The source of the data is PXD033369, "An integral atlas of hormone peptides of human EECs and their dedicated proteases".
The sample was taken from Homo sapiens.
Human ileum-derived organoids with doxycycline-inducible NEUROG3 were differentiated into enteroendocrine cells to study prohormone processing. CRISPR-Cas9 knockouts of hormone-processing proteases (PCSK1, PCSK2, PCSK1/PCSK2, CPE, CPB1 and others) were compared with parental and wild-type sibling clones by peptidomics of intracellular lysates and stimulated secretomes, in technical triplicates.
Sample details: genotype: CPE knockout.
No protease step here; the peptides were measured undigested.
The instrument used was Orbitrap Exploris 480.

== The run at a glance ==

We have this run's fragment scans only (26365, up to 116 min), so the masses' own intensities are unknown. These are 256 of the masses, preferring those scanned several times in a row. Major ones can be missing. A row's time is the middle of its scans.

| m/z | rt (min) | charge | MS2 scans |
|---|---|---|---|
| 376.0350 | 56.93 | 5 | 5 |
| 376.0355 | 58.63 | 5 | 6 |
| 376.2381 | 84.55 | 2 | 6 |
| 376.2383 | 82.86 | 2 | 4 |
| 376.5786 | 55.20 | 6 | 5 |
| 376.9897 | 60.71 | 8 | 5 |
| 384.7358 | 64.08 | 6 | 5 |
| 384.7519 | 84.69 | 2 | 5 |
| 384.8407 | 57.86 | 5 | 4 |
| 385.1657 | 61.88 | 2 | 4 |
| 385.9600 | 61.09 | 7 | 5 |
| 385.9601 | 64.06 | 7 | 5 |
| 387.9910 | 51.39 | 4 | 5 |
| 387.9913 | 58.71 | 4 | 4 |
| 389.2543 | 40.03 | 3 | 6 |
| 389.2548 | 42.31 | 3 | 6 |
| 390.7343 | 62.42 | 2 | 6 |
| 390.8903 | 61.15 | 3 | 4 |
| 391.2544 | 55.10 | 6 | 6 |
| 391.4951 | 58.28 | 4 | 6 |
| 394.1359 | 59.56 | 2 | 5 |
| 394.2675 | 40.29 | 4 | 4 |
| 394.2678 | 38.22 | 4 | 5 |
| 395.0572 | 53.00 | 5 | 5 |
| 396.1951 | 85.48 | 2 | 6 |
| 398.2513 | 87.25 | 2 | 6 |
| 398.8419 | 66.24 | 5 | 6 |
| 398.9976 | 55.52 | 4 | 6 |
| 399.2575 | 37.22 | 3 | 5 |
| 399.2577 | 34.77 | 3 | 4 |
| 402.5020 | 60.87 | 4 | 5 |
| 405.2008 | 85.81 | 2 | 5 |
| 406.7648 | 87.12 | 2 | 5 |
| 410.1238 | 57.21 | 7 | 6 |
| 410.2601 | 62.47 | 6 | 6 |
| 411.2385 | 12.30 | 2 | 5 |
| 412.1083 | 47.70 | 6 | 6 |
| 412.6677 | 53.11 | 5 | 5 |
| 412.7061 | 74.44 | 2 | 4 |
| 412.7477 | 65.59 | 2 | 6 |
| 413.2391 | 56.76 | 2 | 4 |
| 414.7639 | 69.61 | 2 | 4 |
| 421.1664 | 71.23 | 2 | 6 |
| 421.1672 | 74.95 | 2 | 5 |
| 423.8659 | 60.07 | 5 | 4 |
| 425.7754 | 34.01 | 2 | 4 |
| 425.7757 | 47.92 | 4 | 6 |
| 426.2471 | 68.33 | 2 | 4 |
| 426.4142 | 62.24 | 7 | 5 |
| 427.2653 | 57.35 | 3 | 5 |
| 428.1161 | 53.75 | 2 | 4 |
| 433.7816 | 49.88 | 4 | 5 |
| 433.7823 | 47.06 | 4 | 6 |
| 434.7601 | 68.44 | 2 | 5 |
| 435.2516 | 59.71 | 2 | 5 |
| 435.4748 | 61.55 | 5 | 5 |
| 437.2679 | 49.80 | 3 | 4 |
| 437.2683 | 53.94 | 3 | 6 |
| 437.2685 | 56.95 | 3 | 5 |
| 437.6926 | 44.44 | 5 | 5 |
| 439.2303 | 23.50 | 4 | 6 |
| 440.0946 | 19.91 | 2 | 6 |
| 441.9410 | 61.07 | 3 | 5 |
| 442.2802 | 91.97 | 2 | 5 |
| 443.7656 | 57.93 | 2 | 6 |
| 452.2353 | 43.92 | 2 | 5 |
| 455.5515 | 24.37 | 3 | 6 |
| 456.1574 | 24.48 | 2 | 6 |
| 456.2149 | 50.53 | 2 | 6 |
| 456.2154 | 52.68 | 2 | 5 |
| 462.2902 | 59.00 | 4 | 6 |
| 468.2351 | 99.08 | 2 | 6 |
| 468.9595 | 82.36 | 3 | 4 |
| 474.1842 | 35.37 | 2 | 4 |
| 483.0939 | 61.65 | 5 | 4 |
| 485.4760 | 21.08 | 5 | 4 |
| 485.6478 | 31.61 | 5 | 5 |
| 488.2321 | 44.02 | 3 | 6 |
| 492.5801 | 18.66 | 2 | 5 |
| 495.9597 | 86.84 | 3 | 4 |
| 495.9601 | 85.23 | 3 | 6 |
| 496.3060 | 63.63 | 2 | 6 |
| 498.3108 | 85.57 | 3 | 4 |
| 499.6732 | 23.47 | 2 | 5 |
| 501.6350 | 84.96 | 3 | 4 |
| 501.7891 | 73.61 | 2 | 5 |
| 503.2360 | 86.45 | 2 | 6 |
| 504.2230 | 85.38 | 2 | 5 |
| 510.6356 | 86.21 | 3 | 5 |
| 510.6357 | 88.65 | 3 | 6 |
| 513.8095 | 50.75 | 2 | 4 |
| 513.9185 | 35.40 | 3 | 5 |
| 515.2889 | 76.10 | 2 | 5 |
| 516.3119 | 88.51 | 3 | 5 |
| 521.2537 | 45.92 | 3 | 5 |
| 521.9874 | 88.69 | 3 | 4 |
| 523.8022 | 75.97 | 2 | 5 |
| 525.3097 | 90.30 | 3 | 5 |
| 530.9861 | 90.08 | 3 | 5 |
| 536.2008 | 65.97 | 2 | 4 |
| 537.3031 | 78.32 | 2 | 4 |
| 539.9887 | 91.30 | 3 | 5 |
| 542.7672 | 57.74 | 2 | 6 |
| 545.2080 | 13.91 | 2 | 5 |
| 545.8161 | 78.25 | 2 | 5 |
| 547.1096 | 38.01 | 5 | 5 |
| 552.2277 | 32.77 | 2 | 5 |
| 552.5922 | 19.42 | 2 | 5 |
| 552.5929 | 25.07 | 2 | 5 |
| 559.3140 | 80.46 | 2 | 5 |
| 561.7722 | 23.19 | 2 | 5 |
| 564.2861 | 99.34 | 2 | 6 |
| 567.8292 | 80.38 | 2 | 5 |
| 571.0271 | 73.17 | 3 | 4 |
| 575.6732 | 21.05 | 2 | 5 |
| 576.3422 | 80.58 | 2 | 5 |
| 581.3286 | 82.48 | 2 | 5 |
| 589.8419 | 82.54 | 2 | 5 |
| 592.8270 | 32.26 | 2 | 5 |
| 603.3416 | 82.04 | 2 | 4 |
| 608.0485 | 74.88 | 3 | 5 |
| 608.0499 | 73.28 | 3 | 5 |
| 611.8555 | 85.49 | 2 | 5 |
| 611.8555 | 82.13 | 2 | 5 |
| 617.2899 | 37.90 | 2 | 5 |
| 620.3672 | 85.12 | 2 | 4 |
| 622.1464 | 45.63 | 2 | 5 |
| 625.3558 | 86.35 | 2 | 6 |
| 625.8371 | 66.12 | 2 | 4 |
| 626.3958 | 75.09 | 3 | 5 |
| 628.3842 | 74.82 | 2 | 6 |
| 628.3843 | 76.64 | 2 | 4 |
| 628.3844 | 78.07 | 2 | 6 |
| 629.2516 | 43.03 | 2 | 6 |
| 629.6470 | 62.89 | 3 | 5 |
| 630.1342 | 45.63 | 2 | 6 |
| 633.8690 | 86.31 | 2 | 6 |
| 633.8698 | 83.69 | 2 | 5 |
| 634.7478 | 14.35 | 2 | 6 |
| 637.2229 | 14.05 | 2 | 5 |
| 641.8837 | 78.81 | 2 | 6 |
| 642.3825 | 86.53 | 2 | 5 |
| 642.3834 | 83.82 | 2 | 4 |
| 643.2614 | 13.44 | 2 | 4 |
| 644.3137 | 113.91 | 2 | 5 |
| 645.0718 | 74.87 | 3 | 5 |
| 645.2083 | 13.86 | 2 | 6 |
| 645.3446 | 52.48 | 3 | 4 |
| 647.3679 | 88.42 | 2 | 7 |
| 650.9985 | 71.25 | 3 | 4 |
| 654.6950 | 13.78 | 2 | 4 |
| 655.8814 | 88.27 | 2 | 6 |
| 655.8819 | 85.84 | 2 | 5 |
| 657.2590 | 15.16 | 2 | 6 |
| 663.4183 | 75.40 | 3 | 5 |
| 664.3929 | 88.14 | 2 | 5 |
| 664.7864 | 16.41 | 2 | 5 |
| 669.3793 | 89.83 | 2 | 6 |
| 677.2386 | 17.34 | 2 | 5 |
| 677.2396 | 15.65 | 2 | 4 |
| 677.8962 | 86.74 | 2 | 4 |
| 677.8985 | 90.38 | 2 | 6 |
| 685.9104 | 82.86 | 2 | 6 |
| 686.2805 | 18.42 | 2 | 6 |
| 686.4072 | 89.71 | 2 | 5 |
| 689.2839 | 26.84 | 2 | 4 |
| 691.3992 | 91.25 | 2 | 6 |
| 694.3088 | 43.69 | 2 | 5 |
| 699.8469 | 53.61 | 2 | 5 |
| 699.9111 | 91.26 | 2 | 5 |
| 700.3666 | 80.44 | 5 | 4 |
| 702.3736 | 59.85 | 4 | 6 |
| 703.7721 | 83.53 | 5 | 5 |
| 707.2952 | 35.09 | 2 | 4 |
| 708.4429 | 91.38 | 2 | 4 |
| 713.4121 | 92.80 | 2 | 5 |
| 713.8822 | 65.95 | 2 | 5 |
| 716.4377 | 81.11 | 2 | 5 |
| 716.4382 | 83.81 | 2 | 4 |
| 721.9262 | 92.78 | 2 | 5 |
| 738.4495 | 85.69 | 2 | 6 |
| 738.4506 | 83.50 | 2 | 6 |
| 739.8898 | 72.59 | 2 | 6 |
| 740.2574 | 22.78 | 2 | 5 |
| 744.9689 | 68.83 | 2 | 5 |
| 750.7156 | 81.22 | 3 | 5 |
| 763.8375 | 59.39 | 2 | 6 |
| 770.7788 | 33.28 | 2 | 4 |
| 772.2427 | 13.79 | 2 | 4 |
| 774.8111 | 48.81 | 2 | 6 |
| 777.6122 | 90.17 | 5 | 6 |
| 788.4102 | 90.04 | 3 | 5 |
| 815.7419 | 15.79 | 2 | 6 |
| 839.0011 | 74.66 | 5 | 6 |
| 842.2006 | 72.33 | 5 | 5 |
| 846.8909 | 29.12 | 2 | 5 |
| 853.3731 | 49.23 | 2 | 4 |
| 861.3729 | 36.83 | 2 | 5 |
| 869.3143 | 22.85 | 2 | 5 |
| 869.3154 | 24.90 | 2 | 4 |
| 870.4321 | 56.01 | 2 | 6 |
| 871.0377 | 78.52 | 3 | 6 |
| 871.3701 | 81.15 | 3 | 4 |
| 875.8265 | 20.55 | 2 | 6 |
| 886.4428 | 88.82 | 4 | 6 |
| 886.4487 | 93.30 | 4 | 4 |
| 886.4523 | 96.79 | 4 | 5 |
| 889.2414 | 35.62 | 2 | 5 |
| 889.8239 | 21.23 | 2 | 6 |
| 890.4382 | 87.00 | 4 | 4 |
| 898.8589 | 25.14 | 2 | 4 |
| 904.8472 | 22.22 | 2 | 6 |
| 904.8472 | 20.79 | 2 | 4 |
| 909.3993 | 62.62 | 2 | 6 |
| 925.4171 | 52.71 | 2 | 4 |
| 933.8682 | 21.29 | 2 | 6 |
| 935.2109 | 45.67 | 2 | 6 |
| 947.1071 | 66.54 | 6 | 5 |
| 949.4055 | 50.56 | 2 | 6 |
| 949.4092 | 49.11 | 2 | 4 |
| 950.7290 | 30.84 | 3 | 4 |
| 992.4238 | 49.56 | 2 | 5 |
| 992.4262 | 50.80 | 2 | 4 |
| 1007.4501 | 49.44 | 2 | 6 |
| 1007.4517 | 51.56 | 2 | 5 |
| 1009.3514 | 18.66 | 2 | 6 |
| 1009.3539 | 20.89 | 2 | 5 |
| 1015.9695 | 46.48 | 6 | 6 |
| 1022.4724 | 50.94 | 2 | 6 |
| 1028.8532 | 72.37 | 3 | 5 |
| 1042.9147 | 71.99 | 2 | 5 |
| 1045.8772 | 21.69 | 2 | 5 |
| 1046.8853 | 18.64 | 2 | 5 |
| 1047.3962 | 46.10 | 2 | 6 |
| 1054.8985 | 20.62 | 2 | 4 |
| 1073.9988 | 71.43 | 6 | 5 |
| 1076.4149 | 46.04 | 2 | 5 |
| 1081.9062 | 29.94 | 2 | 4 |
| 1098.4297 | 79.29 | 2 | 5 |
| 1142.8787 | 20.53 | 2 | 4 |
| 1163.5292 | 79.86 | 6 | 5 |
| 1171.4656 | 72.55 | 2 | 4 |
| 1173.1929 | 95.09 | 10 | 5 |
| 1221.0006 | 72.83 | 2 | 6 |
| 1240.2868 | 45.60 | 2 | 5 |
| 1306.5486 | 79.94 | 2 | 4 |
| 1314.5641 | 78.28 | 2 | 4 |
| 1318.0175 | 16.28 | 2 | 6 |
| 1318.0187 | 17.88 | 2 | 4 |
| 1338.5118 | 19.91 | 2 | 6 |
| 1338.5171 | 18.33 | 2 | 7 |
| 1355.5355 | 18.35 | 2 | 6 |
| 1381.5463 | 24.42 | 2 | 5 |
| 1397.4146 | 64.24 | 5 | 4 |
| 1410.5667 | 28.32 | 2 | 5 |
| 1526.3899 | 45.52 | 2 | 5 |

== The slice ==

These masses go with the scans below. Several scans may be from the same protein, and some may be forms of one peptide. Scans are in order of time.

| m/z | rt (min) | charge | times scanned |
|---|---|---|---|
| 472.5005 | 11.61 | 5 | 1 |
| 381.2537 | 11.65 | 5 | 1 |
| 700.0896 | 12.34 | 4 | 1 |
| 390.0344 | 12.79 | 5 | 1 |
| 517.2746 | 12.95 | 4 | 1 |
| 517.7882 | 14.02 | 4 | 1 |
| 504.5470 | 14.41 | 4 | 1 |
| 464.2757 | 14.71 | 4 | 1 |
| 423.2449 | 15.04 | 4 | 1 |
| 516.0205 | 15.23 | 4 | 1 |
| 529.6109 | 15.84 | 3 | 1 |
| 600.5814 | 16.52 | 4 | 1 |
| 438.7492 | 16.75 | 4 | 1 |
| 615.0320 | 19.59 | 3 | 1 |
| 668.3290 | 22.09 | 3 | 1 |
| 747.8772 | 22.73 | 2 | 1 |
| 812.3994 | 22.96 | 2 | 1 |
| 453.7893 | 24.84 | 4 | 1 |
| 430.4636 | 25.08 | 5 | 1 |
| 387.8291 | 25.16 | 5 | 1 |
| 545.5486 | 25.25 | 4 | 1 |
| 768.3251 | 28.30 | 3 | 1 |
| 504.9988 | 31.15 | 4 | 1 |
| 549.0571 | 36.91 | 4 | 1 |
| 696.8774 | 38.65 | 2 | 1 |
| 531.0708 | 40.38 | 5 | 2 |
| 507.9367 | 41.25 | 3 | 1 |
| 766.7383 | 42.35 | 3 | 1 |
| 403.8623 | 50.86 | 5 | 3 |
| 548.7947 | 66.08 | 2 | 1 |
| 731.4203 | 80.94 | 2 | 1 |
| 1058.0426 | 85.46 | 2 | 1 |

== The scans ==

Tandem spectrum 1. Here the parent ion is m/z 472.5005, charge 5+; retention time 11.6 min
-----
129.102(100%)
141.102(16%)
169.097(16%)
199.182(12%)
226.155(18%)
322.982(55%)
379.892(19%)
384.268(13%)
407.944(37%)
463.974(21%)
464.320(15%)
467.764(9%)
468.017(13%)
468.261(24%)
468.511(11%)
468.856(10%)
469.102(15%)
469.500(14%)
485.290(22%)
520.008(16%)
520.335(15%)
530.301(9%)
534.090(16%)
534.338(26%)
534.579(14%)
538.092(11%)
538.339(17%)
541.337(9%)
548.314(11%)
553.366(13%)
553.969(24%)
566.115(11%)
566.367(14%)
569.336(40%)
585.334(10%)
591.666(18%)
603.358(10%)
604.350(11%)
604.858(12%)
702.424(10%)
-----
Ion assignments: 702.424 = y6 | 485.290 = y9²⁺ | 569.336 = y11²⁺ | 379.892 = y11³⁺ | 604.858 = y12²⁺ | 226.155 = b2 | 384.268 = b11³⁺ | 407.944 = b12³⁺ | 463.974 = b14³⁺ | 520.008 = b16³⁺ | 585.334 = y5-H2O
Possible sequences:
1. PKGKKAKGKKVAPAPAVVKKQEA, probability 90%

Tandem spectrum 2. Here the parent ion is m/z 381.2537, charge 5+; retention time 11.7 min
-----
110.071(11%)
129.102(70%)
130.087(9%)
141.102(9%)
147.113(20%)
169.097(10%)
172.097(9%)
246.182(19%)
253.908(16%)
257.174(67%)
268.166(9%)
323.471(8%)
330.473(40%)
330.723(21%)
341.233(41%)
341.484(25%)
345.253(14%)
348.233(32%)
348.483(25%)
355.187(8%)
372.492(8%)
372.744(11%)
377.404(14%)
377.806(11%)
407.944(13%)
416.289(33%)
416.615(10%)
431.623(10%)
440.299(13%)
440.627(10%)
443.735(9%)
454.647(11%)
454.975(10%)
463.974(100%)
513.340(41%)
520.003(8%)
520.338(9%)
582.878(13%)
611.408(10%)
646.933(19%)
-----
Against scan 1, this peptide measures about 456.23 Da lighter. Shared peaks include that scan's b12³⁺, b14³⁺ and b16³⁺. Moved by the same mass, divided by the ion's charge: that scan's y9²⁺ to 257.174 (y5²⁺ here).
Ion assignments: 147.113 = y1 | 246.182 = y2 | 345.253 = y3 | 416.289 = y4 | 513.340 = y5 | 257.174 = y5²⁺ | 582.878 = y12²⁺ | 646.933 = y13²⁺ | 431.623 = y13³⁺ | 611.408 = b12²⁺ | 407.944 = b12³⁺ | 440.299 = b13³⁺ | 463.974 = b14³⁺ | 520.003 = b16³⁺ | 129.102 = y1-H2O | 130.087 = y1-NH3 | 141.102 = int. AP-CO | 169.097 = int. AP | 268.166 = int. VAP | 520.338 = b16³⁺ isotope
Possible sequences:
1. PKGKKAKGKKVAPAPAVVK, probability 99%

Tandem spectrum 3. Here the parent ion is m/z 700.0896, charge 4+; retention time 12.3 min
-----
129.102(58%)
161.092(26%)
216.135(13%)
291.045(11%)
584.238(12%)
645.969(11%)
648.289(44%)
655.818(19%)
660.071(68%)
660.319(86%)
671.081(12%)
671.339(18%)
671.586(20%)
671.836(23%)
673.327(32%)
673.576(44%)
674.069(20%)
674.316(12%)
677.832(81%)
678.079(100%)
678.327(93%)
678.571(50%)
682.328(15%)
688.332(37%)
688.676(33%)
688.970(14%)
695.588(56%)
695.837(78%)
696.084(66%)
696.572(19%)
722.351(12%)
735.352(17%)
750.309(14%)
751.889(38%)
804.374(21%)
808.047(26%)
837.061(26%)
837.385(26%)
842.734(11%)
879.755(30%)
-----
Ion assignments: 161.092 = y2 | 735.352 = y7 | 751.889 = y14²⁺ | 750.309 = b6 | 584.238 = b9²⁺ | 648.289 = b10²⁺ | 804.374 = b13²⁺ | 688.332 = b17³⁺ | 808.047 = b20³⁺ | 837.061 = b21³⁺ | 879.755 = b22³⁺ | 695.588 = precursor-H2O⁴⁺ | 695.837 = precursor-NH3⁴⁺ | 696.084 = precursor-NH3⁴⁺ isotope
Possible sequences:
1. DFDRSEC[Carbamidomethyl]KEKPSKPTEKTEESKAA, probability 90%

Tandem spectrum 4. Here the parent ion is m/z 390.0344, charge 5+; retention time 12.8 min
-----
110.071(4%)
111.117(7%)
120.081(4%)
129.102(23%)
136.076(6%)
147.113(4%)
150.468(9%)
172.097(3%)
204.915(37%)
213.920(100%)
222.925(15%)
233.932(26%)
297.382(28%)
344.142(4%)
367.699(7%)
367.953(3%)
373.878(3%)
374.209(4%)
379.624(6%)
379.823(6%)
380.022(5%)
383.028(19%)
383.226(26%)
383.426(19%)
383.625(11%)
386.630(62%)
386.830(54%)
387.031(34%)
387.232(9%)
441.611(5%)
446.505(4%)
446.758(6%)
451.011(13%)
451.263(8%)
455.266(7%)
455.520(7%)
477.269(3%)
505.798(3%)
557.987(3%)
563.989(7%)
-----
Ion assignments: 147.113 = y1 | 477.269 = y11³⁺ | 563.989 = y13³⁺ | 129.102 = b2²⁺ | 387.232 = b3-NH3 | 386.630 = precursor-NH3⁵⁺ | 110.071 = immonium H | 120.081 = immonium F | 136.076 = immonium Y | 386.830 = precursor-NH3⁵⁺ isotope | 387.031 = precursor-NH3⁵⁺ 2nd isotope
Possible sequences:
1. KKFIRHQSDRYVKIK, probability 60%

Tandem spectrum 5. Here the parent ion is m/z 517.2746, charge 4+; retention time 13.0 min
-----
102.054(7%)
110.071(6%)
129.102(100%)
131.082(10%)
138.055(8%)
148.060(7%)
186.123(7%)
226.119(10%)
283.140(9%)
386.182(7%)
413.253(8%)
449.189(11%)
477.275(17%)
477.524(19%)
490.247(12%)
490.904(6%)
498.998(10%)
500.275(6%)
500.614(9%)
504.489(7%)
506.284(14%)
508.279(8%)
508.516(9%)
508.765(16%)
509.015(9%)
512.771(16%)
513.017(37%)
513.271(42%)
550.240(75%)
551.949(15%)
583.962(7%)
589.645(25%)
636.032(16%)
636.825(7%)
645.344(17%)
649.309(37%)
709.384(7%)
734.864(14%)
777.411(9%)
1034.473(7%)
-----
Ion assignments: 449.189 = y4 | 550.240 = y5 | 649.309 = y6 | 777.411 = y7 | 1034.473 = y9 | 734.864 = y13²⁺ | 490.247 = y13³⁺ | 551.949 = y15³⁺ | 589.645 = y16³⁺ | 413.253 = b4 | 645.344 = b12²⁺ | 709.384 = b13²⁺ | 506.284 = b14³⁺ | 283.140 = b3-NH3 | 508.279 = b10-NH3²⁺ | 636.825 = b12-NH3²⁺ | 512.771 = precursor-H2O⁴⁺ | 513.017 = precursor-NH3⁴⁺ | 186.123 = int. GK | 110.071 = immonium H | 513.271 = precursor-NH3⁴⁺ isotope
Possible sequences:
1. GNKIGKPHTVPC[Carbamidomethyl]KVTGRC[Carbamidomethyl]G, probability 90%

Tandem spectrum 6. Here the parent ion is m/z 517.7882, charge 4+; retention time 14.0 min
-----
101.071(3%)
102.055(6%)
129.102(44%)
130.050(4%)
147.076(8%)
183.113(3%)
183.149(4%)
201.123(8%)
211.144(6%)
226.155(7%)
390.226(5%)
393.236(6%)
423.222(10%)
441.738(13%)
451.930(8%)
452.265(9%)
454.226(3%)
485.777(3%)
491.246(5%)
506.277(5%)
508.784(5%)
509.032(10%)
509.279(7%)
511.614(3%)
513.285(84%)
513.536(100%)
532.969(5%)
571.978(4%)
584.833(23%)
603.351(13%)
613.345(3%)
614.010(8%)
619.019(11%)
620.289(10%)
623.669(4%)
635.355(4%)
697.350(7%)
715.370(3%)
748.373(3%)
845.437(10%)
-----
Ion assignments: 147.076 = y1 | 491.246 = y4 | 620.289 = y5 | 845.437 = y7 | 423.222 = y7²⁺ | 584.833 = y10²⁺ | 390.226 = y10³⁺ | 451.930 = y12³⁺ | 532.969 = y14³⁺ | 614.010 = y16³⁺ | 130.050 = y1-NH3 | 454.226 = b4-H2O | 697.350 = b6-H2O | 441.738 = b8-H2O²⁺ | 603.351 = b11-H2O²⁺ | 102.055 = a1 | 201.123 = a2 | 513.285 = precursor-H2O⁴⁺ | 513.536 = precursor-NH3⁴⁺ | 183.149 = int. PL-CO | 211.144 = int. PL | 226.155 = int. KP | 101.071 = immonium Q | 452.265 = y12³⁺ isotope
Possible sequences:
1. EVKDKDGKPLLPKESKEQ, probability 99%

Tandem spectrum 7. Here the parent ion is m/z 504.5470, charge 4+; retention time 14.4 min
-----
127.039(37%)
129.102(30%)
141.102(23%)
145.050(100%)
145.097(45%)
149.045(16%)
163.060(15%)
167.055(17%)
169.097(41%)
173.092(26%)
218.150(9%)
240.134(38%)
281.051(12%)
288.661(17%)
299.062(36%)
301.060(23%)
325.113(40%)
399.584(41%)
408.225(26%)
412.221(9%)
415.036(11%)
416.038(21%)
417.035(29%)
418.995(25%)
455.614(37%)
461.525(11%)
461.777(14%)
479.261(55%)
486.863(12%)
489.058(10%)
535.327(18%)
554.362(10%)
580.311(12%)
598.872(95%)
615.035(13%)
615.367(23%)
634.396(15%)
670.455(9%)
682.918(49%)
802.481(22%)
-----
Ion assignments: 218.150 = y2 | 670.455 = y6 | 598.872 = y11²⁺ | 399.584 = y11³⁺ | 634.396 = y12²⁺ | 682.918 = y13²⁺ | 455.614 = y13³⁺ | 802.481 = y16²⁺ | 535.327 = y16³⁺ | 615.035 = y19³⁺ | 461.525 = y19⁴⁺ | 173.092 = b2 | 412.221 = b5 | 580.311 = b7 | 145.097 = a2 | 240.134 = int. APA | 408.225 = int. PAAPA | 479.261 = int. PAAPAA | 461.777 = y19⁴⁺ isotope | 615.367 = y19³⁺ isotope
Possible sequences:
1. TAPAAPAAPAPAEKTPVKKKA, probability 90%

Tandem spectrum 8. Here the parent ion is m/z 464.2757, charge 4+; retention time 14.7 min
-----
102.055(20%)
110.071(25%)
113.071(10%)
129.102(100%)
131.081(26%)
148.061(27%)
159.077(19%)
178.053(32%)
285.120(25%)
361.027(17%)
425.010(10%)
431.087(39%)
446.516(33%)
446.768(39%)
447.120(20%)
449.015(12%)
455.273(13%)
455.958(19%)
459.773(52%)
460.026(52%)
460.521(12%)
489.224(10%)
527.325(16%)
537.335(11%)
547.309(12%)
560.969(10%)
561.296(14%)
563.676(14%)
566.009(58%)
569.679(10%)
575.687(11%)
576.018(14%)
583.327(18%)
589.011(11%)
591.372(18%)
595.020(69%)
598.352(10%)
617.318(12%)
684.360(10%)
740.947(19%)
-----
Ion assignments: 148.061 = y1 | 285.120 = y2 | 527.325 = y9²⁺ | 591.372 = y10²⁺ | 455.958 = y12³⁺ | 740.947 = y13²⁺ | 566.009 = y15³⁺ | 595.020 = y16³⁺ | 446.516 = y16⁴⁺ | 159.077 = b2 | 569.679 = b16³⁺ | 131.081 = a2 | 459.773 = precursor-H2O⁴⁺ | 102.055 = immonium E | 110.071 = immonium H | 446.768 = y16⁴⁺ isotope | 460.026 = precursor-H2O⁴⁺ isotope
Possible sequences:
1. ASSKDAIKKKLTGIKHE, probability 99%

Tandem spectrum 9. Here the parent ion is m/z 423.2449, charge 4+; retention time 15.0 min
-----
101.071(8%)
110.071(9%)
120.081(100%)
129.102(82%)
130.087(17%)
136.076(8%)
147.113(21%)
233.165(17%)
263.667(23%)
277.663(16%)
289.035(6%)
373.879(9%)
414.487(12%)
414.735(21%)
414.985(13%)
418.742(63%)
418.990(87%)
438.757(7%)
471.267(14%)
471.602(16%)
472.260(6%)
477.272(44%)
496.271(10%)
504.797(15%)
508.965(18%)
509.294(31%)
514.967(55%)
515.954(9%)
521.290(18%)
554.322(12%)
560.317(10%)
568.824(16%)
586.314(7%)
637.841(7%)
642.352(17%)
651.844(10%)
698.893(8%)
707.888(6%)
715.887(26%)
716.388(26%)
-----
Ion assignments: 147.113 = y1 | 504.797 = y8²⁺ | 568.824 = y9²⁺ | 477.272 = y11³⁺ | 514.967 = y12³⁺ | 554.322 = b4 | 277.663 = b4²⁺ | 651.844 = b10²⁺ | 715.887 = b11²⁺ | 129.102 = y1-H2O | 130.087 = y1-NH3 | 560.317 = y9-NH3²⁺ | 233.165 = a2 | 418.742 = precursor-H2O⁴⁺ | 418.990 = precursor-NH3⁴⁺ | 101.071 = immonium Q | 110.071 = immonium H | 120.081 = immonium F | 136.076 = immonium Y | 716.388 = b11²⁺ isotope
Possible sequences:
1. FIRHQSDRYVKIK, probability 99%

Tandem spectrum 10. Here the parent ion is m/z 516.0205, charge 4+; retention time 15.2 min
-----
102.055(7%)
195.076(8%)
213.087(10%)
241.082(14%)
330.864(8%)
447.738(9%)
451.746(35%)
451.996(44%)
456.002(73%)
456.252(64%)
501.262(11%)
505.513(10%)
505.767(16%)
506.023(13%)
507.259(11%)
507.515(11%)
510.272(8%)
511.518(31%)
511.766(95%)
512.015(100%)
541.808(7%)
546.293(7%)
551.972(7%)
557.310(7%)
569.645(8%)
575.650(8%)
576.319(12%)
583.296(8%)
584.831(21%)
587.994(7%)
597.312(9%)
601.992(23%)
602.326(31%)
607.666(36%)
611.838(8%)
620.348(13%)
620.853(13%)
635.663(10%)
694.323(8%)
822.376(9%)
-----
Ion assignments: 584.831 = y10²⁺ | 620.348 = y11²⁺ | 607.666 = y16³⁺ | 456.002 = y16⁴⁺ | 241.082 = b2 | 694.323 = b6 | 822.376 = b7 | 597.312 = b16³⁺ | 576.319 = y10-NH3²⁺ | 611.838 = y11-NH3²⁺ | 213.087 = a2 | 511.518 = precursor-H2O⁴⁺ | 511.766 = precursor-NH3⁴⁺ | 102.055 = immonium E | 456.252 = y16⁴⁺ isotope | 512.015 = precursor-NH3⁴⁺ isotope | 620.853 = y11²⁺ isotope
Possible sequences:
1. [Gln->pyro-Glu]-QEPAREQAGGGWRARRPR, probability 90%

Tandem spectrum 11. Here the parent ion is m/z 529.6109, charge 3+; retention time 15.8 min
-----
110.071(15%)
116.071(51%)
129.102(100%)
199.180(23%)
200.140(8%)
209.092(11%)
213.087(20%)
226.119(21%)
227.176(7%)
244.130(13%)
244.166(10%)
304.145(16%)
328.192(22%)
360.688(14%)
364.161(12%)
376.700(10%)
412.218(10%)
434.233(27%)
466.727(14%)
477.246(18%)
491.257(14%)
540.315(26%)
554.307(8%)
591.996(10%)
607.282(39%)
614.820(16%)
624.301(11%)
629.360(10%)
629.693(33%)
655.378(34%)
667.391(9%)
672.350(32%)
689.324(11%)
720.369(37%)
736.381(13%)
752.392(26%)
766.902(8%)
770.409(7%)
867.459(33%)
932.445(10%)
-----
Ion assignments: 116.071 = y1 | 244.166 = y2 | 655.378 = y6 | 328.192 = y6²⁺ | 770.409 = y7 | 867.459 = y8 | 434.233 = y8²⁺ | 672.350 = y12²⁺ | 244.130 = b2 | 607.282 = b5 | 304.145 = b5²⁺ | 720.369 = b6 | 360.688 = b6²⁺ | 932.445 = b8 | 466.727 = b8²⁺ | 736.381 = b13²⁺ | 540.315 = y5-H2O | 752.392 = y7-H2O | 376.700 = y7-H2O²⁺ | 614.820 = y11-H2O²⁺ | 226.119 = b2-H2O | 200.140 = int. AK | 213.087 = int. PD | 364.161 = int. PEH | 412.218 = int. PDAK | 477.246 = int. PEHI | 624.301 = int. PDPDAK | 689.324 = int. PEHIPD | 110.071 = immonium H
Possible sequences:
1. DKPEHIPDPDAKKP, probability 98%

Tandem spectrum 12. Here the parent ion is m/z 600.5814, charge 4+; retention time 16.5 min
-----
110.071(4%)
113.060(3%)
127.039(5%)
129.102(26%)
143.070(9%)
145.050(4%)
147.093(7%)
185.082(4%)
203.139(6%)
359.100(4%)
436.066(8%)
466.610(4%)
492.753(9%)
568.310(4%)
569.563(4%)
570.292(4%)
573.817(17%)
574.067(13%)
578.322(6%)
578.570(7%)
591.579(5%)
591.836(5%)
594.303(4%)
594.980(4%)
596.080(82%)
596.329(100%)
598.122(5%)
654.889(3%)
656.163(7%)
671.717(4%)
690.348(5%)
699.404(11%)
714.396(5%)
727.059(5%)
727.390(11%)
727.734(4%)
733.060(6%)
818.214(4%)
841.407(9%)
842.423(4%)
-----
Ion assignments: 203.139 = y2 | 699.404 = y13²⁺ | 466.610 = y13³⁺ | 671.717 = y18³⁺ | 733.060 = b19³⁺ | 492.753 = b8-H2O²⁺ | 596.080 = precursor-H2O⁴⁺ | 596.329 = precursor-NH3⁴⁺
Possible sequences:
1. EEKTKEEKPEAKGVKEEVKLA, probability 60%

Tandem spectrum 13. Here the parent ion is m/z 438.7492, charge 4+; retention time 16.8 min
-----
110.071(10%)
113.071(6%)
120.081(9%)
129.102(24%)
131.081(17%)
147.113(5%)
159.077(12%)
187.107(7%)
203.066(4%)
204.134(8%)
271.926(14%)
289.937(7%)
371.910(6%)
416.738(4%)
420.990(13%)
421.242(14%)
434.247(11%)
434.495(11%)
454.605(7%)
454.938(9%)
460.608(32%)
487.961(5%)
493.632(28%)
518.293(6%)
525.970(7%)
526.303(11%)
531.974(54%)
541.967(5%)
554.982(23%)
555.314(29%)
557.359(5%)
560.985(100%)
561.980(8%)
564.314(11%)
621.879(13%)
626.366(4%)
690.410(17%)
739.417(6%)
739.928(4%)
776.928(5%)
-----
Ion assignments: 147.113 = y1 | 204.134 = y2 | 518.293 = y5 | 557.359 = y10²⁺ | 371.910 = y10³⁺ | 621.879 = y11²⁺ | 690.410 = y12²⁺ | 460.608 = y12³⁺ | 493.632 = y13³⁺ | 531.974 = y14³⁺ | 560.985 = y15³⁺ | 420.990 = y15⁴⁺ | 159.077 = b2 | 129.102 = y1-H2O | 187.107 = y2-NH3 | 131.081 = a2 | 434.247 = precursor-H2O⁴⁺ | 434.495 = precursor-NH3⁴⁺ | 203.066 = int. SD | 110.071 = immonium H | 421.242 = y15⁴⁺ isotope
Possible sequences:
1. ASDVHEVRKVLGEKGK, probability 99%

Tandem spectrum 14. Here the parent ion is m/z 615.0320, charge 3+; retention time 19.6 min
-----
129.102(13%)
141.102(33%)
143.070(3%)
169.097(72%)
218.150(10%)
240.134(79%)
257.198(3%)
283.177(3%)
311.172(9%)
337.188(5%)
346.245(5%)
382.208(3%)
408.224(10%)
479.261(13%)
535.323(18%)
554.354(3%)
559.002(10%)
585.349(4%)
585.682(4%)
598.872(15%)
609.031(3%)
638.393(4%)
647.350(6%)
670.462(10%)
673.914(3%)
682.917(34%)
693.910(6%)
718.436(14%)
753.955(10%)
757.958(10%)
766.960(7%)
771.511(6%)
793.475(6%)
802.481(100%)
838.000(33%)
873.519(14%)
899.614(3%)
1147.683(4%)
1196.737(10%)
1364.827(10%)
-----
Compared with scan 7, this peptide measures about 172.08 Da lighter. The peaks in common include scan 7's y2, y6, y11²⁺, y13²⁺, y16²⁺ and y16³⁺. Moved by the same mass: scan 7's b5 to 240.134 (b3 here), b7 to 408.224 (b5 here).
Ion assignments: 218.150 = y2 | 346.245 = y3 | 670.462 = y6 | 771.511 = y7 | 1196.737 = y11 | 598.872 = y11²⁺ | 1364.827 = y13 | 682.917 = y13²⁺ | 718.436 = y14²⁺ | 753.955 = y15²⁺ | 802.481 = y16²⁺ | 535.323 = y16³⁺ | 838.000 = y17²⁺ | 559.002 = y17³⁺ | 873.519 = y18²⁺ | 169.097 = b2 | 240.134 = b3 | 337.188 = b4 | 408.224 = b5 | 479.261 = b6 | 647.350 = b8 | 673.914 = y13-H2O²⁺ | 793.475 = y16-H2O²⁺ | 141.102 = a2 | 609.031 = precursor-H2O³⁺ | 257.198 = int. KK | 311.172 = int. AAPA
Possible sequences:
1. PAAPAAPAPAEKTPVKKKA, probability 99%

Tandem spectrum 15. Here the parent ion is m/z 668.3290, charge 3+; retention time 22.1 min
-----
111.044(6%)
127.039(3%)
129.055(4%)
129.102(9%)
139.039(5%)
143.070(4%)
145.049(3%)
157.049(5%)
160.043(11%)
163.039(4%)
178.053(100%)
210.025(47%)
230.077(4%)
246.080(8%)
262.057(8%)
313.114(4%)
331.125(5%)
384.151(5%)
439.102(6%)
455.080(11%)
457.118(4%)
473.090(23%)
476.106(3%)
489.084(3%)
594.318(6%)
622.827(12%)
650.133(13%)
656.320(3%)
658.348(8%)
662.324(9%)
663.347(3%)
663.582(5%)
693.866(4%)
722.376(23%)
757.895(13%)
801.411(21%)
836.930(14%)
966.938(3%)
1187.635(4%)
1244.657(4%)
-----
Ion assignments: 1187.635 = y12 | 594.318 = y12²⁺ | 1244.657 = y13 | 622.827 = y13²⁺ | 658.348 = y14²⁺ | 693.866 = y15²⁺ | 722.376 = y16²⁺ | 757.895 = y17²⁺ | 801.411 = y18²⁺ | 836.930 = y19²⁺ | 230.077 = b3 | 331.125 = b4 | 313.114 = b4-H2O | 384.151 = b5-H2O
Possible sequences:
1. DGGTASAGAAGPGAATKAVTKDE, probability 90%

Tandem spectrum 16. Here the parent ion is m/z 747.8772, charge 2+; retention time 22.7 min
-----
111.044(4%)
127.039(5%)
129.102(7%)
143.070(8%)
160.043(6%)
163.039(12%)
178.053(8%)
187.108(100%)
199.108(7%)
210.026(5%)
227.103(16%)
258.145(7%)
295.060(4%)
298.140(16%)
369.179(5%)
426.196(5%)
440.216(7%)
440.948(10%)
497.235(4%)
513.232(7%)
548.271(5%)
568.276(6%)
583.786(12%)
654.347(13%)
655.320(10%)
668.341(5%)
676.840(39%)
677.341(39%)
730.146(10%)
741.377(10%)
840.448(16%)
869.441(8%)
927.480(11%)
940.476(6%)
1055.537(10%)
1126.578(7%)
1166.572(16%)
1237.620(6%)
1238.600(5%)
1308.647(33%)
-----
Ion assignments: 187.108 = y2 | 258.145 = y3 | 840.448 = y8 | 927.480 = y9 | 1055.537 = y11 | 1126.578 = y12 | 676.840 = y14²⁺ | 369.179 = b4 | 440.216 = b5 | 497.235 = b6 | 568.276 = b7 | 1237.620 = b13 | 1308.647 = b14 | 1238.600 = y13-NH3 | 199.108 = int. PE-CO | 227.103 = int. PE | 298.140 = int. APE | 426.196 = int. PEAGA | 513.232 = int. PEAGAS | 654.347 = int. PVEKEA | 677.341 = y14²⁺ isotope
Possible sequences:
1. AAPEAGASPVEKEAPA, probability 99%

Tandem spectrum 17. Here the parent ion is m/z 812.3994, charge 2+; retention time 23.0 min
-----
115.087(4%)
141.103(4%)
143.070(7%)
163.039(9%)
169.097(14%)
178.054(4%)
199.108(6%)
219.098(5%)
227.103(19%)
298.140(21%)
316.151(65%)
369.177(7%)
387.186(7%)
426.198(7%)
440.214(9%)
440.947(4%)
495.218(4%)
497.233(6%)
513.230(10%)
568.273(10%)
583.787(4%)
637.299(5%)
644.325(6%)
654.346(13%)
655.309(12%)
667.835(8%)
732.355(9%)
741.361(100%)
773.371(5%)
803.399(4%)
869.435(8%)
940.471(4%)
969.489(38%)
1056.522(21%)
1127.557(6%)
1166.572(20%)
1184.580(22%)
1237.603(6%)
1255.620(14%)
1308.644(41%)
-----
Against scan 16, the neutral mass is about 129.04 Da heavier. Shared peaks include that scan's b4, b5, b6, b7, b13 and b14. Shifted by that mass: scan 16's y2 to 316.151 (y3 here), y3 to 387.186 (y4 here), y8 to 969.489 (y9 here), y9 to 1056.522 (y10 here), y11 to 1184.580 (y12 here).
Ion assignments: 219.098 = y2 | 316.151 = y3 | 387.186 = y4 | 644.325 = y6 | 773.371 = y7 | 969.489 = y9 | 1056.522 = y10 | 1127.557 = y11 | 1184.580 = y12 | 1255.620 = y13 | 741.361 = y15²⁺ | 369.177 = b4 | 440.214 = b5 | 497.233 = b6 | 568.273 = b7 | 655.309 = b8 | 1237.603 = b13 | 1308.644 = b14 | 298.140 = y3-H2O | 1166.572 = y12-H2O | 583.787 = y12-H2O²⁺ | 732.355 = y15-H2O²⁺ | 637.299 = b8-H2O | 115.087 = a2 | 803.399 = precursor-H2O²⁺ | 141.103 = int. AP-CO | 169.097 = int. AP | 199.108 = int. PE-CO | 227.103 = int. PE | 426.198 = int. PEAGA | 513.230 = int. PEAGAS | 654.346 = int. PVEKEA
Possible sequences:
1. AAPEAGASPVEKEAPAE, probability 99%

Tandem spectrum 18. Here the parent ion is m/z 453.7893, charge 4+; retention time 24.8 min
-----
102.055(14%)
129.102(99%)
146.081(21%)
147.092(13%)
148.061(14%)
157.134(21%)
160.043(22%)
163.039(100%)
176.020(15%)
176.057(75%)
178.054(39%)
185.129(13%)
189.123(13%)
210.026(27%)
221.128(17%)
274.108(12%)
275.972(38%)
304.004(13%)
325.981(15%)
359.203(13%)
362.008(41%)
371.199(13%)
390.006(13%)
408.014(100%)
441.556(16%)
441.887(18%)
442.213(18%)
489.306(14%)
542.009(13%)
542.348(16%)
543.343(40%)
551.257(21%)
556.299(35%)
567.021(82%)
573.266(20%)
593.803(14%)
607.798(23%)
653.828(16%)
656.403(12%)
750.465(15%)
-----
Ion assignments: 189.123 = y2 | 489.306 = y5 | 750.465 = y14²⁺ | 543.343 = y15³⁺ | 567.021 = y16³⁺ | 185.129 = b2 | 542.009 = b15³⁺ | 157.134 = a2 | 102.055 = immonium E | 542.348 = b15³⁺ isotope
Possible sequences:
1. IAKLEKAKAKELATKLG, probability 90%

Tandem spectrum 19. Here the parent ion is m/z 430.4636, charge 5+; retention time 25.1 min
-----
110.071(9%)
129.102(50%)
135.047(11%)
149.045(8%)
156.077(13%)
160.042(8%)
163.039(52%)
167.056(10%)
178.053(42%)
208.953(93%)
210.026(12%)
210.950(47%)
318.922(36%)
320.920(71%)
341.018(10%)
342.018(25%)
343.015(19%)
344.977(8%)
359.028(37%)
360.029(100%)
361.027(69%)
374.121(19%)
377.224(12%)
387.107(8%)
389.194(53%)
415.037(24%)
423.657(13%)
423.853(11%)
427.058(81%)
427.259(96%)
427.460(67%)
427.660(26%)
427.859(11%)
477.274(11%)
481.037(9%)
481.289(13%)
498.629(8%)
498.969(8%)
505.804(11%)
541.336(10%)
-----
Ion assignments: 156.077 = y1 | 477.274 = y8²⁺ | 498.629 = y13³⁺ | 541.336 = y14³⁺ | 427.058 = precursor-NH3⁵⁺ | 110.071 = immonium H | 427.259 = precursor-NH3⁵⁺ isotope | 427.460 = precursor-NH3⁵⁺ 2nd isotope | 427.660 = precursor-NH3⁵⁺ 3rd isotope | 498.969 = y13³⁺ isotope
Possible sequences:
1. KVLGEKGKNIKIISKIENH, probability 60%

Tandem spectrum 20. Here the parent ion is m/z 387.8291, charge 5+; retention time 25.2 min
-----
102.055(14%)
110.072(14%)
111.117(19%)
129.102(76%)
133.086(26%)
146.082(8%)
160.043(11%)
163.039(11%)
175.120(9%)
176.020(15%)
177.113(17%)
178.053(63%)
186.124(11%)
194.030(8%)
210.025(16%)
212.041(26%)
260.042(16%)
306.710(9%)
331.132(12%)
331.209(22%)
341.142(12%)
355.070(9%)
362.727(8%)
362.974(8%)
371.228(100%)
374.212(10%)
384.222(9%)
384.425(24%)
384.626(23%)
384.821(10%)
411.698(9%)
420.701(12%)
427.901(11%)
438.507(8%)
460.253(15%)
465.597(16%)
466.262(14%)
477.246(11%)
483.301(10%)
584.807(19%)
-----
Ion assignments: 175.120 = y1 | 331.209 = y3 | 460.253 = y4 | 420.701 = y7²⁺ | 477.246 = y8²⁺ | 584.807 = y10²⁺ | 427.901 = y11³⁺ | 465.597 = y12³⁺ | 186.124 = b2 | 411.698 = y7-H2O²⁺ | 384.222 = precursor-H2O⁵⁺ | 384.425 = precursor-NH3⁵⁺ | 371.228 = int. KIE | 102.055 = immonium E | 110.072 = immonium H | 384.626 = precursor-NH3⁵⁺ isotope
Possible sequences:
1. GKNIKIISKIENHEGVR, probability 99%

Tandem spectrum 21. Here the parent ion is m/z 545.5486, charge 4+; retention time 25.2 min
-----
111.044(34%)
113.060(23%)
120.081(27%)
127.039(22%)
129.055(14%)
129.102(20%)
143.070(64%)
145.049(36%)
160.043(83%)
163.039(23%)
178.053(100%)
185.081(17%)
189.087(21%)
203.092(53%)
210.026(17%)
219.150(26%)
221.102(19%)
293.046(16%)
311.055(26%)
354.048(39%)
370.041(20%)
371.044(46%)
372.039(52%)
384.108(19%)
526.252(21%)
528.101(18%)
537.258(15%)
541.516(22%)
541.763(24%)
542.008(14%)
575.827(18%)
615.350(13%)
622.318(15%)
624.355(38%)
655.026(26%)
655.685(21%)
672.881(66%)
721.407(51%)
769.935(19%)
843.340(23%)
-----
Ion assignments: 575.827 = y10²⁺ | 624.355 = y11²⁺ | 672.881 = y12²⁺ | 721.407 = y13²⁺ | 769.935 = y14²⁺ | 615.350 = y11-H2O²⁺ | 526.252 = b5-H2O
Possible sequences:
1. EEIATPPPPPPPKKETKPEP, probability 90%

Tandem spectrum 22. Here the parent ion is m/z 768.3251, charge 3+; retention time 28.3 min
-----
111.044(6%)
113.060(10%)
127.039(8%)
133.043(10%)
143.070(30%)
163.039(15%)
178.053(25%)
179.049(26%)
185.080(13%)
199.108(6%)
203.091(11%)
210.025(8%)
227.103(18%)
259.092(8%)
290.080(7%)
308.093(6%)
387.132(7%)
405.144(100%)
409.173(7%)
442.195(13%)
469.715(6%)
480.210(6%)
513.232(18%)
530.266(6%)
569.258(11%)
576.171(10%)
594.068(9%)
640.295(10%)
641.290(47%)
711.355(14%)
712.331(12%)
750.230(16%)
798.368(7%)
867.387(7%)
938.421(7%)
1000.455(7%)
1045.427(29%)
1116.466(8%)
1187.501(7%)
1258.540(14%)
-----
Ion assignments: 179.049 = y1 | 308.093 = y2 | 405.144 = y3 | 1045.427 = y9 | 259.092 = b2 | 569.258 = b6 | 640.295 = b7 | 798.368 = b9 | 1116.466 = b12 | 1187.501 = b13 | 1258.540 = b14 | 290.080 = y2-H2O | 387.132 = y3-H2O | 409.173 = b4-H2O | 480.210 = b5-H2O | 867.387 = b10-H2O | 938.421 = b11-H2O | 199.108 = int. EP-CO | 227.103 = int. EP | 442.195 = int. PSQE | 513.232 = int. PSQEA | 641.290 = int. PSQEAQ | 133.043 = immonium C(cam)
Possible sequences:
1. EEPAAAAASSAC[Carbamidomethyl]AAPSQEAQPEC[Carbamidomethyl], probability 90%

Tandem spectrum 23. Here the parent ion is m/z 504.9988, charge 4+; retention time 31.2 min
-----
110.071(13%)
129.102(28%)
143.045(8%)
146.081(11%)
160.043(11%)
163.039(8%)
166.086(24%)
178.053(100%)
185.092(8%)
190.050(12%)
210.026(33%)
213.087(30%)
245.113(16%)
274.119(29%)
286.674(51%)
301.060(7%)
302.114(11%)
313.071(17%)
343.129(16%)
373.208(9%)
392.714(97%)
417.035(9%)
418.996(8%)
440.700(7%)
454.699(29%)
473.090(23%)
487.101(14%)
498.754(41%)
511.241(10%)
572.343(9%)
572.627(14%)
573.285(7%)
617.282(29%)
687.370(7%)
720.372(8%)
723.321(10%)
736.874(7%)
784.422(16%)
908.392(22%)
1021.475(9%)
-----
Ion assignments: 245.113 = y2 | 373.208 = y3 | 572.343 = y5 | 286.674 = y5²⁺ | 687.370 = y6 | 784.422 = y7 | 392.714 = y7²⁺ | 498.754 = y9²⁺ | 736.874 = y13²⁺ | 572.627 = y15³⁺ | 302.114 = b2 | 908.392 = b7 | 454.699 = b7²⁺ | 1021.475 = b8 | 511.241 = b8²⁺ | 617.282 = b10²⁺ | 723.321 = b12²⁺ | 274.119 = a2 | 185.092 = int. PD-CO | 213.087 = int. PD | 110.071 = immonium H
Possible sequences:
1. DWDKPEHIPDPDAKKPE, probability 99%

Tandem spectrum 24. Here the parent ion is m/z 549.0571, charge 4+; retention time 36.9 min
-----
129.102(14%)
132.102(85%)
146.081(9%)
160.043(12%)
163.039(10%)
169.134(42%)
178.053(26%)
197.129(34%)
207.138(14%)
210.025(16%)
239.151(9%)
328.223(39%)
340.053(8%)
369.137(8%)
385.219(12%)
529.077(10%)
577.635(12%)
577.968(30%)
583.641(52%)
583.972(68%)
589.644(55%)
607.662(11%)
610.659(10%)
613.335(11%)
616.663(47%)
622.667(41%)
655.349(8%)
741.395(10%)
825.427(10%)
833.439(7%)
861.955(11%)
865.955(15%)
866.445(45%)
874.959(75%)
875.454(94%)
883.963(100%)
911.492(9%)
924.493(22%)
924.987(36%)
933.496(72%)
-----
Ion assignments: 132.102 = y1 | 328.223 = y3 | 385.219 = b3 | 924.493 = b8 | 833.439 = b16²⁺ | 883.963 = b17²⁺ | 589.644 = b17³⁺ | 933.496 = b18²⁺ | 622.667 = b18³⁺ | 239.151 = b2-H2O | 874.959 = b17-H2O²⁺ | 875.454 = b17-NH3²⁺ | 924.987 = b18-NH3²⁺ | 169.134 = int. VP-CO | 197.129 = int. VP
Possible sequences:
1. QKQPEKNAGPTARTSATVPVL, probability 90%

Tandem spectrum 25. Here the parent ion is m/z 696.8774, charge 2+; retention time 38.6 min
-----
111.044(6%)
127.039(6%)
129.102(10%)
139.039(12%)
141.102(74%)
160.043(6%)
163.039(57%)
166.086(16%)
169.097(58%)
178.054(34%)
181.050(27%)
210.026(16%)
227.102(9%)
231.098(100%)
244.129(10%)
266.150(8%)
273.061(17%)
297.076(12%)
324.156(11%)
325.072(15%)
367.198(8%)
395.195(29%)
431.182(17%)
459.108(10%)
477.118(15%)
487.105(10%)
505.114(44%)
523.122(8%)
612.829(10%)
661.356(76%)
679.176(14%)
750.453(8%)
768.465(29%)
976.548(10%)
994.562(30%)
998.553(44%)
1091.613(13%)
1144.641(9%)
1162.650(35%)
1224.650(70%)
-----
Ion assignments: 231.098 = y2 | 998.553 = y10 | 1224.650 = y12 | 612.829 = y12²⁺ | 661.356 = y13²⁺ | 169.097 = b2 | 266.150 = b3 | 395.195 = b4 | 1162.650 = b12 | 1144.641 = b12-H2O | 141.102 = a2 | 367.198 = a4 | 227.102 = int. PE | 324.156 = int. PPE
Possible sequences:
1. APPEPATLKGTVPD, probability 90%

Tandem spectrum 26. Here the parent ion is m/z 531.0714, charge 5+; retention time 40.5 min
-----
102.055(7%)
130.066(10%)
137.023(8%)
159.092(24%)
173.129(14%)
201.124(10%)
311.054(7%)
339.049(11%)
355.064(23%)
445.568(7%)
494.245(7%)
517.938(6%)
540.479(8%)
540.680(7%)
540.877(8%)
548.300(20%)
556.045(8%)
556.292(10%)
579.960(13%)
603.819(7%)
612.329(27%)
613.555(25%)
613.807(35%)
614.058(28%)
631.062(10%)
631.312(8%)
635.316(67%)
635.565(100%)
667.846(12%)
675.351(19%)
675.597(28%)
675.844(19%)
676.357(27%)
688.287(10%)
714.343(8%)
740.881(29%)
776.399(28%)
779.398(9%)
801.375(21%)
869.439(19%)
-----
Ion assignments: 548.300 = y8²⁺ | 612.329 = y9²⁺ | 676.357 = y10²⁺ | 740.881 = y11²⁺ | 776.399 = y12²⁺ | 517.938 = y12³⁺ | 869.439 = y13²⁺ | 579.960 = y13³⁺ | 779.398 = y18³⁺ | 201.124 = b2 | 801.375 = b7 | 603.819 = y9-NH3²⁺ | 667.846 = y10-NH3²⁺ | 173.129 = a2 | 102.055 = immonium E | 159.092 = immonium W
Possible sequences:
1. LSDDDRVIWAEQQYEKERSKR, probability 90%

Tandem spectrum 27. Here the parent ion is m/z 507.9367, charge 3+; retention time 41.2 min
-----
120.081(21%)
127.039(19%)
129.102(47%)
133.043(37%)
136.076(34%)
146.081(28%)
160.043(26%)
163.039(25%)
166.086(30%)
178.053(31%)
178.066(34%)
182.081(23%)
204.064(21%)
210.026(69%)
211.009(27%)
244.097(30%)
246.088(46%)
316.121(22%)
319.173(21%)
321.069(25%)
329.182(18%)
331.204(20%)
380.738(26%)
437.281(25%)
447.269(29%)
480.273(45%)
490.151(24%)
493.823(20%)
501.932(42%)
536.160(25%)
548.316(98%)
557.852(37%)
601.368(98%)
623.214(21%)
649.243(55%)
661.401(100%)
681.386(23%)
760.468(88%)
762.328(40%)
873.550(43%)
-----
Ion assignments: 319.173 = y3 | 447.269 = y4 | 548.316 = y5 | 661.401 = y6 | 331.204 = y6²⁺ | 760.468 = y7 | 380.738 = y7²⁺ | 873.550 = y8 | 437.281 = y8²⁺ | 493.823 = y9²⁺ | 557.852 = y11²⁺ | 601.368 = y12²⁺ | 681.386 = y13²⁺ | 321.069 = b2 | 536.160 = b5 | 649.243 = b6 | 762.328 = b7 | 133.043 = a1 | 501.932 = precursor-H2O³⁺ | 329.182 = int. SGAI
Possible sequences:
1. C[Carbamidomethyl]C[Carbamidomethyl]SGAIIVLTKSGR, probability 99%

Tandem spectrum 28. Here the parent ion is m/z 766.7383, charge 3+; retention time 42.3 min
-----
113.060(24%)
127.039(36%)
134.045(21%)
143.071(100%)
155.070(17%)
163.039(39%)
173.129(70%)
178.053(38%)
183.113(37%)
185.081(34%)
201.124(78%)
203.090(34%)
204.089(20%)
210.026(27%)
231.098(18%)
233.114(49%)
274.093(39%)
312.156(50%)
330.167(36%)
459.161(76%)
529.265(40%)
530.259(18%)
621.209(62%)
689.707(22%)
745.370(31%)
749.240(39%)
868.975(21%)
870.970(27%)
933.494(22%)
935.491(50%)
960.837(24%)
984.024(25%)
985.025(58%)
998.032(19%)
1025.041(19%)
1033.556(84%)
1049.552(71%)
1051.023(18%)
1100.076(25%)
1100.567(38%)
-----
Ion assignments: 134.045 = y1 | 233.114 = y2 | 529.265 = y6 | 870.970 = y19²⁺ | 935.491 = y20²⁺ | 985.025 = y21²⁺ | 1049.552 = y22²⁺ | 1100.076 = y23²⁺ | 201.124 = b2 | 330.167 = b3 | 998.032 = b21²⁺ | 1033.556 = b22²⁺ | 183.113 = b2-H2O | 312.156 = b3-H2O | 1025.041 = b22-NH3²⁺ | 173.129 = a2 | 231.098 = int. TE
Possible sequences:
1. VTEVENGGSLGSKKGVNLPGAAVD, probability 90%

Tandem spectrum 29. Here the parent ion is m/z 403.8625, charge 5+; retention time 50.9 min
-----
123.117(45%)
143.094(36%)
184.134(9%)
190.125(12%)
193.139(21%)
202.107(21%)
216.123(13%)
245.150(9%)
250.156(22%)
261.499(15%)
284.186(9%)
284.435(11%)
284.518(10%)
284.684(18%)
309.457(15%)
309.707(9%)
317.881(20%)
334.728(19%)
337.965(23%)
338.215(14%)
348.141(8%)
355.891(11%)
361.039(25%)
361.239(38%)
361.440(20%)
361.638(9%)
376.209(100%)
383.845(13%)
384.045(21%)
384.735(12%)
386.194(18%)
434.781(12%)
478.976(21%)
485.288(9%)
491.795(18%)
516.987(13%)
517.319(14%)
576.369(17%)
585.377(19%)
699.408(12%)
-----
Ion assignments: nothing assigned
Possible sequences: unassigned

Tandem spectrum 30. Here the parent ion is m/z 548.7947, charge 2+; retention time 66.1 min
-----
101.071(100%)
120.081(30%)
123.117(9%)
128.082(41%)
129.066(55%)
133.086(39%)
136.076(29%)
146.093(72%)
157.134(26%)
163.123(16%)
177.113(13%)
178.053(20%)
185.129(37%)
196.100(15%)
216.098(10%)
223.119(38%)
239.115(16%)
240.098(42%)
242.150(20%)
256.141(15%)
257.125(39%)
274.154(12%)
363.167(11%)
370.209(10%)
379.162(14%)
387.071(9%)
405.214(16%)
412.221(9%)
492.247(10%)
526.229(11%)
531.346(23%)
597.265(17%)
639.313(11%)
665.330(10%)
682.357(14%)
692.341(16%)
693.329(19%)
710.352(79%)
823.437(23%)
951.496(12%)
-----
Ion assignments: 146.093 = y1 | 274.154 = y2 | 823.437 = b8 | 951.496 = b9 | 128.082 = y1-H2O | 129.066 = y1-NH3 | 256.141 = y2-H2O | 257.125 = y2-NH3 | 101.071 = immonium Q | 120.081 = immonium F
Possible sequences:
1. TTALFFAAQQ-[Amidated], probability 90%

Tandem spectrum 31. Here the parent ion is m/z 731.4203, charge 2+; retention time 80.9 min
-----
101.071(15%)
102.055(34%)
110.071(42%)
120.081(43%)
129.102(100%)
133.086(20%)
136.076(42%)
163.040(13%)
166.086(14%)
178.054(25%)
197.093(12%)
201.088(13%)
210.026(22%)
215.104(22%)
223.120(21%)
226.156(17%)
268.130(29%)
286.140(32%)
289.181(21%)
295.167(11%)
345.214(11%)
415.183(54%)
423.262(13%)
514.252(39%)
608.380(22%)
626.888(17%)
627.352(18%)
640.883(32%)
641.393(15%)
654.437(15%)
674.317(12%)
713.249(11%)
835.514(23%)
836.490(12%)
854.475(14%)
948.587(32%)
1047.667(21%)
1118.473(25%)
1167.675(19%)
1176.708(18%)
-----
Ion assignments: 295.167 = y2 | 423.262 = y3 | 608.380 = y5 | 835.514 = y7 | 948.587 = y8 | 1047.667 = y9 | 1176.708 = y10 | 215.104 = b2 | 286.140 = b3 | 415.183 = b4 | 514.252 = b5 | 854.475 = b8 | 1167.675 = b11 | 640.883 = b12²⁺ | 197.093 = b2-H2O | 268.130 = b3-H2O | 201.088 = int. AE | 102.055 = immonium E | 136.076 = immonium Y
Possible sequences:
1. [Acetyl]-ATAEVLNIGKKLY, probability 99%

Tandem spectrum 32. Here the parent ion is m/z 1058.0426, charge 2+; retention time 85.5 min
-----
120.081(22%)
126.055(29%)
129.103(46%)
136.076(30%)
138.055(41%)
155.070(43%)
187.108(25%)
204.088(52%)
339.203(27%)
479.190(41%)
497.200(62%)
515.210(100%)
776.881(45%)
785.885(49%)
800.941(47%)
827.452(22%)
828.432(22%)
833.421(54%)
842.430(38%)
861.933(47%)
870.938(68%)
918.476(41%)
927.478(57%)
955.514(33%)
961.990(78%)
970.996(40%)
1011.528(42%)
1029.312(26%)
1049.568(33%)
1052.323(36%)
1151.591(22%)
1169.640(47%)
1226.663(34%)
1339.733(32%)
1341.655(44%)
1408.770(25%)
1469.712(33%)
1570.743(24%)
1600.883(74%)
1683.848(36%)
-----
Ion assignments: 1600.883 = y15 | 800.941 = y15²⁺ | 515.210 = b6 | 1341.655 = b13 | 1469.712 = b14 | 785.885 = b15²⁺ | 1683.848 = b16 | 842.430 = b16²⁺ | 870.938 = b17²⁺ | 927.478 = b18²⁺ | 970.996 = b19²⁺ | 497.200 = b6-H2O | 776.881 = b15-H2O²⁺ | 833.421 = b16-H2O²⁺ | 861.933 = b17-H2O²⁺ | 918.476 = b18-H2O²⁺ | 961.990 = b19-H2O²⁺ | 1011.528 = b20-H2O²⁺ | 187.108 = int. SV | 136.076 = immonium Y
Possible sequences:
1. SEGPGSPPPYKMIQTIGLSVG, probability 90%

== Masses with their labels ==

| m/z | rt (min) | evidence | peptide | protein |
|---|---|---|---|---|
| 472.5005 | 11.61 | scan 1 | PKGKKAKGKKVAPAPAVVKKQEA | RPL7A |
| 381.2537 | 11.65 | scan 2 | PKGKKAKGKKVAPAPAVVK | RPL7A |
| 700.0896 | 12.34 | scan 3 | DFDRSEC[Carbamidomethyl]KEKPSKPTEKTEESKAA | CAST |
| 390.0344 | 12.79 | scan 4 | KKFIRHQSDRYVKIK (uncertain) | RPL32, if the peptide is right |
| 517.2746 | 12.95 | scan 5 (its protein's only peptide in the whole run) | GNKIGKPHTVPC[Carbamidomethyl]KVTGRC[Carbamidomethyl]G | RPS2 (rests on one peptide) |
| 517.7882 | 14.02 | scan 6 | EVKDKDGKPLLPKESKEQ | CAST |
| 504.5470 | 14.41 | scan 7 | TAPAAPAAPAPAEKTPVKKKA | H1-4 |
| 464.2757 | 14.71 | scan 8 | ASSKDAIKKKLTGIKHE | CFL1 |
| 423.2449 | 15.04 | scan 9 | FIRHQSDRYVKIK | RPL32 |
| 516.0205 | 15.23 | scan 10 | [Gln->pyro-Glu]-QEPAREQAGGGWRARRPR | LSR |
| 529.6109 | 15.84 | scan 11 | DKPEHIPDPDAKKP | CALR |
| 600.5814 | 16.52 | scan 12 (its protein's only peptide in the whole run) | EEKTKEEKPEAKGVKEEVKLA (uncertain) | HDAC1, if the peptide is right (rests on one peptide) |
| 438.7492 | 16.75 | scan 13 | ASDVHEVRKVLGEKGK | PKM |
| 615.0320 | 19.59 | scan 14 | PAAPAAPAPAEKTPVKKKA | H1-4 |
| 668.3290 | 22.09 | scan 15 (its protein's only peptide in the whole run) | DGGTASAGAAGPGAATKAVTKDE | CDV3 (rests on one peptide) |
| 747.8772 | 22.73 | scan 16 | AAPEAGASPVEKEAPA | MARCKS |
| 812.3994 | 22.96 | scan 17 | AAPEAGASPVEKEAPAE | MARCKS |
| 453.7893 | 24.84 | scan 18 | IAKLEKAKAKELATKLG | RPL7A |
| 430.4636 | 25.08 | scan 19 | KVLGEKGKNIKIISKIENH (uncertain) | PKM, if the peptide is right |
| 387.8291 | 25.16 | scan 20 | GKNIKIISKIENHEGVR | PKM |
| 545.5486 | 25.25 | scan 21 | EEIATPPPPPPPKKETKPEP | STIP1 |
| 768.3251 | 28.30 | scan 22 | EEPAAAAASSAC[Carbamidomethyl]AAPSQEAQPEC[Carbamidomethyl] | MARCKS |
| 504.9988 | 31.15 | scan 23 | DWDKPEHIPDPDAKKPE | CALR |
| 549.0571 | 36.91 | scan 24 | QKQPEKNAGPTARTSATVPVL | CXCL16 |
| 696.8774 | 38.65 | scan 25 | APPEPATLKGTVPD | CAST |
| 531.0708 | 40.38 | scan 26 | LSDDDRVIWAEQQYEKERSKR | PCSK1 |
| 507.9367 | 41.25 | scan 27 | C[Carbamidomethyl]C[Carbamidomethyl]SGAIIVLTKSGR | PKM |
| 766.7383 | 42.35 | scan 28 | VTEVENGGSLGSKKGVNLPGAAVD | PKM |
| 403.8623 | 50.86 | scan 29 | unlabelled | - |
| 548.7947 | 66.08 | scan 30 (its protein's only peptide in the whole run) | TTALFFAAQQ-[Amidated] | ANKRD29 (rests on one peptide) |
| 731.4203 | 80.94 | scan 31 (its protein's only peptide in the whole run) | [Acetyl]-ATAEVLNIGKKLY | PAICS (rests on one peptide) |
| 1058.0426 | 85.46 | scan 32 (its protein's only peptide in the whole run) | SEGPGSPPPYKMIQTIGLSVG | PTK7 (rests on one peptide) |

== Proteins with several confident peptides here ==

- Scans 1, 2 and 18: 3 peptides of Large ribosomal subunit protein eL8 (RPL7A, P62424). These scans cover residues 2-24 and 250-266 of its 266 residues.
- Scans 3, 6 and 25: 3 peptides of Calpastatin (CAST, P20810). These scans cover residues 375-398, 418-431 and 485-502 of its 708 residues.
- Scans 7 and 14: 2 peptides of Histone H1.4 (H1-4, P10412). These scans cover residues 4-24 of its 219 residues.
- Scans 11 and 23: 2 peptides of Calreticulin (CALR, P27797). These scans cover residues 235-251 of its 417 residues.
- Scans 13, 20, 27 and 28: 4 peptides of Pyruvate kinase PKM (PKM, P14618). These scans cover residues 194-217, 248-278 and 423-436 of its 531 residues. Scan 19 may belong here too.
- Scans 16, 17 and 22: 3 peptides of Myristoylated alanine-rich C-kinase substrate (MARCKS, P29966). These scans cover residues 94-110 and 299-321 of its 332 residues.